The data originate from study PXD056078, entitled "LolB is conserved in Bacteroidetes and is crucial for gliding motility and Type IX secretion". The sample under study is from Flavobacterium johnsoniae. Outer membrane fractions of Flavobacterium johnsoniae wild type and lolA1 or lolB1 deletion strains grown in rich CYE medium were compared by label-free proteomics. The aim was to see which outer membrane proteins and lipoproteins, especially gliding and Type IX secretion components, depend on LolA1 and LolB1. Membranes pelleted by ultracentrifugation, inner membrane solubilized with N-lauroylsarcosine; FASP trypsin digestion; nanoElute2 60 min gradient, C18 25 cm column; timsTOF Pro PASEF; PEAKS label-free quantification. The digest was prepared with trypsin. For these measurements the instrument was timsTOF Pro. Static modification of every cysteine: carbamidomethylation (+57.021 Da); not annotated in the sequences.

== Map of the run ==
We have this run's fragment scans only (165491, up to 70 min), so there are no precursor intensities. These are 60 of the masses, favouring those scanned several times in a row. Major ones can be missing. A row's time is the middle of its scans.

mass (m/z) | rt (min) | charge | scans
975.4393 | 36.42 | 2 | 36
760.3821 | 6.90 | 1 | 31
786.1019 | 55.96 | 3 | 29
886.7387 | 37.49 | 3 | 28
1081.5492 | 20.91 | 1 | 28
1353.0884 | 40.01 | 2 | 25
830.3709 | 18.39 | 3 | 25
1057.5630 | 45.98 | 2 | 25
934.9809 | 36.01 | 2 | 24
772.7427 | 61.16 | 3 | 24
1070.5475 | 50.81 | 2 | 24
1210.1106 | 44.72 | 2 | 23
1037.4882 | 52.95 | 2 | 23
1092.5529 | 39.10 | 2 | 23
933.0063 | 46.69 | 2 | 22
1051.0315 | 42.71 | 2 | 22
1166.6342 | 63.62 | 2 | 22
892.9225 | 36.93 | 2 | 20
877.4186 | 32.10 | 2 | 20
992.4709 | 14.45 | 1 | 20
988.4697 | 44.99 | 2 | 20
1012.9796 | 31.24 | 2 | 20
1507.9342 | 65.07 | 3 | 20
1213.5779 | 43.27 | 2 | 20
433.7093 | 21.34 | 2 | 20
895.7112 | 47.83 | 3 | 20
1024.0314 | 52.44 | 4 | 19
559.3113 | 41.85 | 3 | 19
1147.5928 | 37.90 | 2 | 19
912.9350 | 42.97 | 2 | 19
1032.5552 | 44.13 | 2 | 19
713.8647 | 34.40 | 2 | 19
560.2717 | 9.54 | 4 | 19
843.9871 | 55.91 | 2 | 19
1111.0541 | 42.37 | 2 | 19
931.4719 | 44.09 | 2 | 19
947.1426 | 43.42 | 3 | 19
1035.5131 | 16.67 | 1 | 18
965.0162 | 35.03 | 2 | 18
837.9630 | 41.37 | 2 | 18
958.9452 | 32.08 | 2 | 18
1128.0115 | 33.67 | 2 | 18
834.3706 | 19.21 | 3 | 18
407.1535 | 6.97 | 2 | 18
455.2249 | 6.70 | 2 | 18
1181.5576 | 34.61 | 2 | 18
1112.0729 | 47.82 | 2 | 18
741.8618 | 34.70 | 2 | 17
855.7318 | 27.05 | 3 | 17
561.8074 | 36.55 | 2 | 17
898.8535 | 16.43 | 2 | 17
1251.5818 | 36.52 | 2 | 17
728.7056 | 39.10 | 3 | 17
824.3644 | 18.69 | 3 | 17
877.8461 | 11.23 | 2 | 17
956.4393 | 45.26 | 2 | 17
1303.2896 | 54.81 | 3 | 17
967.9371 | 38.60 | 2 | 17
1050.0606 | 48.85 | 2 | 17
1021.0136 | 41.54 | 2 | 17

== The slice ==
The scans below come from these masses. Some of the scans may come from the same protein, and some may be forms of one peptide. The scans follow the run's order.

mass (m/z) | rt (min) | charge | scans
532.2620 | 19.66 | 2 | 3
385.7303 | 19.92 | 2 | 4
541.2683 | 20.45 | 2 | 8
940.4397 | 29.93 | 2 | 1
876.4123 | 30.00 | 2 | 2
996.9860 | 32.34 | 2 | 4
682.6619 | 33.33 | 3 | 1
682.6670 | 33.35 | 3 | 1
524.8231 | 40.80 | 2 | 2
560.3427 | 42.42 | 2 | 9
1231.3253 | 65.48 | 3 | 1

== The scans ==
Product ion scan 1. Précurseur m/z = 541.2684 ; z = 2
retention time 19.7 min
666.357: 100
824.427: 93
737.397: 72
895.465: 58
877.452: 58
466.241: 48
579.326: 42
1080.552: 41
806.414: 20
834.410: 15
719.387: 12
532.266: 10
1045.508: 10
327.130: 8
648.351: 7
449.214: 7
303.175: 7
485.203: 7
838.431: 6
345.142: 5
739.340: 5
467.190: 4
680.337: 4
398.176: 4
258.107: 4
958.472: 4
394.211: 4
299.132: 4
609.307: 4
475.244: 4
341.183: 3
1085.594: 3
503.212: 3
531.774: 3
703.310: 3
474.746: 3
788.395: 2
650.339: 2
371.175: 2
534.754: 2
Call: DAASASIYGAR (very high, 99%)
Source protein: SusC-like TonB-dependent receptor (Fjoh_4814, A5FAF5)
Labelled peaks:
| m/z | ion |
|---|---|
| 258.107 | b3+ |
| 303.175 | y3+ |
| 327.130 | b4-H2O+ |
| 345.142 | b4+ |
| 449.214 | y4-NH3+ |
| 466.241 | y4+ |
| 474.746 | y10-H2O++ |
| 475.244 | y10-NH3++ |
| 485.203 | b6-H2O+ |
| 503.212 | b6+ |
| 532.266 | precursor-H2O++ |
| 579.326 | y5+ |
| 648.351 | y6-H2O+ |
| 666.357 | y6+ |
| 719.387 | y7-H2O+ |
| 737.397 | y7+ |
| 806.414 | y8-H2O+ |
| 824.427 | y8+ |
| 877.452 | y9-H2O+ |
| 895.465 | y9+ |

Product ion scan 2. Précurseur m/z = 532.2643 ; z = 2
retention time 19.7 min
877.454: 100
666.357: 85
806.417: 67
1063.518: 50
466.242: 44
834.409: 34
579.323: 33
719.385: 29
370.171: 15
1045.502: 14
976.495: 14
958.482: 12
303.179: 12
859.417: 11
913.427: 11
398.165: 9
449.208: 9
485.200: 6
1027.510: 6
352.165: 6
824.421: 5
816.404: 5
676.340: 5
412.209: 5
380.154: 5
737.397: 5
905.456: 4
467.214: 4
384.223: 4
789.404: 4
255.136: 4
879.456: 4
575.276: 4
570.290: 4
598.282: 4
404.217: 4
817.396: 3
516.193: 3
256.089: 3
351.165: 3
Against scan 1, this peptide measures about 18.01 Da lighter. Shared peaks include scan 1's y3+, y4+, y5+, y6+ and y7+. Moved by the same mass: that scan's b6+ to 485.200, y8+ to 806.417, y9+ to 877.454.
Call: DAAS[-18.0106]ASIYGAR (high, 85%)
Source protein: SusC-like TonB-dependent receptor (Fjoh_4814, A5FAF5)
Labelled peaks:
| m/z | ion |
|---|---|
| 303.179 | y3+ |
| 370.171 | a5+ |
| 380.154 | b5-H2O+ |
| 398.165 | b5+ |
| 466.242 | y4+ |
| 485.200 | b6+ |
| 570.290 | a7+ |
| 579.323 | y5+ |
| 598.282 | b7+ |
| 666.357 | y6+ |
| 719.385 | y7-H2O+ |
| 737.397 | y7+ |
| 806.417 | y8+ |
| 877.454 | y9+ |
| 1063.518 | precursor+ |

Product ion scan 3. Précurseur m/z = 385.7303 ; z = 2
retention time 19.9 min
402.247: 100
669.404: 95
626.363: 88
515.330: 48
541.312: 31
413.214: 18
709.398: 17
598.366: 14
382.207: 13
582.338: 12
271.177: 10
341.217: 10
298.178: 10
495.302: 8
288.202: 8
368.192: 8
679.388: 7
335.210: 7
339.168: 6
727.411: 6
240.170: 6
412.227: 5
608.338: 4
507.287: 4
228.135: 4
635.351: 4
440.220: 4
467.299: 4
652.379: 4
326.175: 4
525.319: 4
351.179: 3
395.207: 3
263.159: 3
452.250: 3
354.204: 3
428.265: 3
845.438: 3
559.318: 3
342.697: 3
Call: TAT[-18.0106]INIR (high, 90%)
Source protein: SusC-like TonB-dependent receptor (Fjoh_4814, A5FAF5)
Labelled peaks:
| m/z | ion |
|---|---|
| 228.135 | a3+ |
| 271.177 | y2-NH3+ |
| 288.202 | y2+ |
| 335.210 | y6++ |
| 341.217 | INI internal |
| 382.207 | AT[-18.0106]IN internal |
| 402.247 | y3+ |
| 515.330 | y4+ |
| 598.366 | y5+ |
| 652.379 | y6-NH3+ |
| 669.404 | y6+ |

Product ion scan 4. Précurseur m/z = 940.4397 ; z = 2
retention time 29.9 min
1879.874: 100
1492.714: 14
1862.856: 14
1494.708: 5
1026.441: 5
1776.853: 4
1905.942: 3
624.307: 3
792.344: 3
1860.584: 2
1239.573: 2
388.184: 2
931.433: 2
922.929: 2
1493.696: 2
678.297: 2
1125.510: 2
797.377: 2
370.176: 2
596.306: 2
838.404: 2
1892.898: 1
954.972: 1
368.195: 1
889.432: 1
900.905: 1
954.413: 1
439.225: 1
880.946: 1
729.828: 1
Call: QGTTPGVNVSFNSGNMNR (high, 90%)
Source protein: SusC-like TonB-dependent receptor (Fjoh_4814, A5FAF5)
Labelled peaks:
| m/z | ion |
|---|---|
| 368.195 | PGVN internal |
| 370.176 | b4-H2O+ |
| 388.184 | b4+ |
| 624.307 | b7-NH3+ |
| 678.297 | y6+ |
| 792.344 | y7+ |
| 797.377 | y15++ |
| 931.433 | precursor-H2O++ |
| 1026.441 | y9+ |
| 1125.510 | y10+ |
| 1239.573 | y11+ |
| 1492.714 | y14+ |
| 1879.874 | precursor+ |

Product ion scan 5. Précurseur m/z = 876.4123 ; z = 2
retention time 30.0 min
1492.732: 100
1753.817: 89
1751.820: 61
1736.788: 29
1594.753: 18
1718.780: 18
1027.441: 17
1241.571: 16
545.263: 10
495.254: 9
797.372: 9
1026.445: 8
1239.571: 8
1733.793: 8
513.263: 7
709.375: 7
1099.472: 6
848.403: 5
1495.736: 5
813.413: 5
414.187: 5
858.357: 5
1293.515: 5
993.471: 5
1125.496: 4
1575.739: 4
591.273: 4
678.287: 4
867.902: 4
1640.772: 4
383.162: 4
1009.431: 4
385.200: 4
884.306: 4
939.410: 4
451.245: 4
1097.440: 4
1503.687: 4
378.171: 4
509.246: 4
Relative to scan 4, this peptide measures about 128.05 Da lighter. The peaks in common include scan 4's y6+, y9+, y10+, y11+ and y15++.
Call: GTTPGVNVSFNSGNMNR (high, 90%)
Source protein: SusC-like TonB-dependent receptor (Fjoh_4814, A5FAF5)
Labelled peaks:
| m/z | ion |
|---|---|
| 495.254 | b6-H2O+ |
| 513.263 | b6+ |
| 591.273 | y5+ |
| 678.287 | y6+ |
| 797.372 | y15++ |
| 813.413 | b9+ |
| 867.902 | precursor-NH3++ |
| 939.410 | y8+ |
| 1009.431 | y9-NH3+ |
| 1026.445 | y9+ |
| 1125.496 | y10+ |
| 1239.571 | y11+ |
| 1575.739 | y15-H2O+ |
| 1751.820 | precursor+ |

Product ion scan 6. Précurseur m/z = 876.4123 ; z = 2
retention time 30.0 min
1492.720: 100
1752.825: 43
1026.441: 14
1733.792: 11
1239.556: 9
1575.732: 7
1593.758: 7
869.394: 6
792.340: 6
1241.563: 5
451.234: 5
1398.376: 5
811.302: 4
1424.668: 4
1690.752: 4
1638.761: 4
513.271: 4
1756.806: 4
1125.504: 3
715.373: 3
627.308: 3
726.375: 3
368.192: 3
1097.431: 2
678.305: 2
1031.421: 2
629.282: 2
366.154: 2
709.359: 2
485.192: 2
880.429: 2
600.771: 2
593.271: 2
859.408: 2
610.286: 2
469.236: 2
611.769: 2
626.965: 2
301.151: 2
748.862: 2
The same precursor as scan 5 and at about the same time. Recurring here: that scan's b6+, y9+, y10+ and y11+.
Call: GTTPGVNVSFNSGNMNR (high, 90%)
Source protein: SusC-like TonB-dependent receptor (Fjoh_4814, A5FAF5)
Labelled peaks:
| m/z | ion |
|---|---|
| 301.151 | NVS internal |
| 368.192 | PGVN internal |
| 513.271 | b6+ |
| 610.286 | b7-NH3+ |
| 611.769 | y11-NH3++ |
| 627.308 | b7+ |
| 678.305 | y6+ |
| 709.359 | b8-NH3+ |
| 726.375 | b8+ |
| 792.340 | y7+ |
| 1026.441 | y9+ |
| 1125.504 | y10+ |
| 1239.556 | y11+ |
| 1492.720 | y14+ |
| 1575.732 | y15-H2O+ |
| 1593.758 | y15+ |

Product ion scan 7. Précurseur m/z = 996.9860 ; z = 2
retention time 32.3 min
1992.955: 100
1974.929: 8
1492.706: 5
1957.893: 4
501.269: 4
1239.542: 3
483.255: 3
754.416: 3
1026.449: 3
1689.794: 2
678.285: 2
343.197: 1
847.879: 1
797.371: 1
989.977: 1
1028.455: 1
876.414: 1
Relative to scan 4, the neutral mass is about 113.09 Da heavier. The peaks in common include scan 4's y9+, y14+ and y15++. Shifted by that mass: that scan's b4+ to 501.269 (b5+ here).
Call: LQGTTPGVNVSFNSGNMNR (high, 90%)
Source protein: SusC-like TonB-dependent receptor (Fjoh_4814, A5FAF5)
Labelled peaks:
| m/z | ion |
|---|---|
| 483.255 | b5-H2O+ |
| 501.269 | b5+ |
| 754.416 | b8+ |
| 797.371 | y15++ |
| 876.414 | y17++ |
| 1026.449 | y9+ |
| 1239.542 | y11+ |
| 1492.706 | y14+ |
| 1992.955 | precursor+ |

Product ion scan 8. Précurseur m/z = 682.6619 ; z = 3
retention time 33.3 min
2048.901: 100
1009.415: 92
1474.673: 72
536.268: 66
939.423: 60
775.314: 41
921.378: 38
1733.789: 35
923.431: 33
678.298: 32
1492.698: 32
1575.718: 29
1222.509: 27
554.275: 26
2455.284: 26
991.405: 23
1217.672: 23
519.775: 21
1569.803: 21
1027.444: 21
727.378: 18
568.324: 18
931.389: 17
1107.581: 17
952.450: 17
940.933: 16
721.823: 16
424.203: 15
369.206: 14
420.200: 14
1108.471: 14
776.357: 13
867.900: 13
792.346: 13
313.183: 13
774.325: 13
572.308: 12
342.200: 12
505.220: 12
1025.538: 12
Call: ALQGTTPGVNVS[-18.0106]FNSGNMNR (very low, 30%)
Source protein: SusC-like TonB-dependent receptor (Fjoh_4814, A5FAF5), if the peptide is right
Labelled peaks:
| m/z | ion |
|---|---|
| 313.183 | b3+ |
| 420.200 | y3+ |
| 572.308 | b6+ |
| 678.298 | y6+ |
| 774.325 | y7-H2O+ |
| 775.314 | y7-NH3+ |
| 792.346 | y7+ |
| 939.423 | y8+ |
| 991.405 | y9-NH3+ |
| 1107.581 | b12+ |
| 1474.673 | y14+ |
| 1575.718 | y15+ |
| 1733.789 | y17+ |

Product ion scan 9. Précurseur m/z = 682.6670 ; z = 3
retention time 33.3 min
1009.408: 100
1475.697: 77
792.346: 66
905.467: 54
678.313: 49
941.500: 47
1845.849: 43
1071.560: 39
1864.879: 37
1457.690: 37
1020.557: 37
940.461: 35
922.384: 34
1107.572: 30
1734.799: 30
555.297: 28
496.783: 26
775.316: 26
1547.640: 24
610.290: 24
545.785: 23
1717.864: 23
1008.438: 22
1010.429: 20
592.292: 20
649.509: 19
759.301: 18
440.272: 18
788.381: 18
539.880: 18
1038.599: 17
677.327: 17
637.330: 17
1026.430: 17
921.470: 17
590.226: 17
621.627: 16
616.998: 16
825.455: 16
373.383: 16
Call: ALQGTTPGVNVS[-18.0106]FNSGNMNR (very low, 30%)
Source protein: SusC-like TonB-dependent receptor (Fjoh_4814, A5FAF5), if the peptide is right
Labelled peaks:
| m/z | ion |
|---|---|
| 678.313 | y6+ |
| 775.316 | y7-NH3+ |
| 788.381 | y15++ |
| 792.346 | y7+ |
| 825.455 | b9+ |
| 921.470 | b10-H2O+ |
| 922.384 | y8-NH3+ |
| 1008.438 | y9+ |
| 1020.557 | b11-H2O+ |
| 1107.572 | b12+ |
| 1457.690 | y14-NH3+ |

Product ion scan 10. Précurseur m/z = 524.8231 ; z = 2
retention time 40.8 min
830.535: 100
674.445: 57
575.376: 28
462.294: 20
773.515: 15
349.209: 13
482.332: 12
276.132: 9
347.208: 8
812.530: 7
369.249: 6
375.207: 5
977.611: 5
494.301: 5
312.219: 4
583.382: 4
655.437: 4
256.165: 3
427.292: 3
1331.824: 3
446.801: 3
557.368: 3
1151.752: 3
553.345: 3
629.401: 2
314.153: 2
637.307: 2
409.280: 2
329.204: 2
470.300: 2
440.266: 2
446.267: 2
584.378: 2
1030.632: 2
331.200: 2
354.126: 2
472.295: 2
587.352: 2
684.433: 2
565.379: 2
Call: AFGVVLITTK (very high, 99%)
Source protein: SusC-like TonB-dependent receptor (Fjoh_4814, A5FAF5)
Labelled peaks:
| m/z | ion |
|---|---|
| 256.165 | GVV internal |
| 276.132 | b3+ |
| 331.200 | y3-H2O+ |
| 347.208 | a4+ |
| 349.209 | y3+ |
| 369.249 | GVVL internal |
| 375.207 | b4+ |
| 427.292 | VLIT internal |
| 462.294 | y4+ |
| 557.368 | y5-H2O+ |
| 575.376 | y5+ |
| 587.352 | b6+ |
| 674.445 | y6+ |
| 773.515 | y7+ |
| 812.530 | y8-H2O+ |
| 830.535 | y8+ |
| 977.611 | y9+ |

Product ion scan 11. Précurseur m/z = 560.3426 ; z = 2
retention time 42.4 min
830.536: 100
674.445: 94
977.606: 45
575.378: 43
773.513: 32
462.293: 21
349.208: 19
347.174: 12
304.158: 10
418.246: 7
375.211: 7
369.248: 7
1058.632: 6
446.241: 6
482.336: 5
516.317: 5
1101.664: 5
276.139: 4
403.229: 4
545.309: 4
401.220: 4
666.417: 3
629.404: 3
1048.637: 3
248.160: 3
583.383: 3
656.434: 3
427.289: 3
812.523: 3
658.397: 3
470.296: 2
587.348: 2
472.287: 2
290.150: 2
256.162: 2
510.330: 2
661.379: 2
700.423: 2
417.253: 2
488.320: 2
Against scan 10, the neutral mass is about 71.04 Da heavier. Shared peaks include scan 10's y3+, y4+, y5+, y6+, y7+, y8+ and y9+. Shifted by that mass: scan 10's b3+ to 347.174 (b4+ here), b4+ to 446.241 (b5+ here), b6+ to 658.397 (b7+ here).
Call: AAFGVVLITTK (very high, 99%)
Source protein: SusC-like TonB-dependent receptor (Fjoh_4814, A5FAF5)
Labelled peaks:
| m/z | ion |
|---|---|
| 248.160 | y2+ |
| 290.150 | b3+ |
| 347.174 | b4+ |
| 349.208 | y3+ |
| 369.248 | GVVL internal |
| 418.246 | a5+ |
| 427.289 | VLIT internal |
| 446.241 | b5+ |
| 462.293 | y4+ |
| 516.317 | y10-NH3++ |
| 545.309 | b6+ |
| 575.378 | y5+ |
| 656.434 | y6-H2O+ |
| 658.397 | b7+ |
| 674.445 | y6+ |
| 773.513 | y7+ |
| 812.523 | y8-H2O+ |
| 830.536 | y8+ |
| 977.606 | y9+ |
| 1048.637 | y10+ |

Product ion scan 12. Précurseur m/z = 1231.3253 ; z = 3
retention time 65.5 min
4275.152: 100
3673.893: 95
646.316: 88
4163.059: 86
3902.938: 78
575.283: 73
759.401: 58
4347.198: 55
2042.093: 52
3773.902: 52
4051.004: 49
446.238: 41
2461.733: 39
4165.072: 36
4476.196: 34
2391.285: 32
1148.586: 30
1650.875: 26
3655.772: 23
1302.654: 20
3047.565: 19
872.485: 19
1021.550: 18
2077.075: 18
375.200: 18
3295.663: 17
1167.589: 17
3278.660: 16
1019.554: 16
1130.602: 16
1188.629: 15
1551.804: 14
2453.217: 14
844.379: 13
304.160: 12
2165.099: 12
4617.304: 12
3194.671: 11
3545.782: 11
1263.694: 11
Call: GAGTINGSDAPLILVDGVPTDLSLINPNDIATMSVLK (low, 60%)
Source protein: SusC-like TonB-dependent receptor (Fjoh_4814, A5FAF5), if the peptide is right
Labelled peaks:
| m/z | ion |
|---|---|
| 844.379 | b10+ |
| 1021.550 | y19++ |
| 1148.586 | y22-NH3++ |
| 1167.589 | b13+ |
| 1188.629 | y11+ |
| 1302.654 | y12+ |
| 1551.804 | b17+ |
| 1650.875 | b18+ |
| 2042.093 | y19+ |
| 2077.075 | b22+ |
| 3545.782 | b36+ |

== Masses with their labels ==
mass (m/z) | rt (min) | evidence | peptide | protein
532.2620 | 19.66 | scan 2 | DAAS[-18.0106]ASIYGAR | SusC-like TonB-dependent receptor (A5FAF5)
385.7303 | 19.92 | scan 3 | TAT[-18.0106]INIR | SusC-like TonB-dependent receptor (A5FAF5)
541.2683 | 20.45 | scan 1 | DAASASIYGAR | SusC-like TonB-dependent receptor (A5FAF5)
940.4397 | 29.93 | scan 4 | QGTTPGVNVSFNSGNMNR | SusC-like TonB-dependent receptor (A5FAF5)
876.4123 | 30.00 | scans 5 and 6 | GTTPGVNVSFNSGNMNR | SusC-like TonB-dependent receptor (A5FAF5)
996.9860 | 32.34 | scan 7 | LQGTTPGVNVSFNSGNMNR | SusC-like TonB-dependent receptor (A5FAF5)
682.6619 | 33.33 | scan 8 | ALQGTTPGVNVS[-18.0106]FNSGNMNR (only a guess) | SusC-like TonB-dependent receptor (A5FAF5), if the peptide is right
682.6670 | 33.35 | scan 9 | ALQGTTPGVNVS[-18.0106]FNSGNMNR (only a guess) | SusC-like TonB-dependent receptor (A5FAF5), if the peptide is right
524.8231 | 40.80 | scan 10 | AFGVVLITTK | SusC-like TonB-dependent receptor (A5FAF5)
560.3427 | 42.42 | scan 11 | AAFGVVLITTK | SusC-like TonB-dependent receptor (A5FAF5)
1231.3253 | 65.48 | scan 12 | GAGTINGSDAPLILVDGVPTDLSLINPNDIATMSVLK (uncertain) | SusC-like TonB-dependent receptor (A5FAF5), if the peptide is right

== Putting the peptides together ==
- Scans 1, 2, 3, 4, 5, 6, 7, 10 and 11: 7 peptides of SusC-like TonB-dependent receptor (Fjoh_4814, A5FAF5). These scans cover residues 141-166 and 204-225 of its 1095 residues. Scans 8, 9 and 12 may belong here too.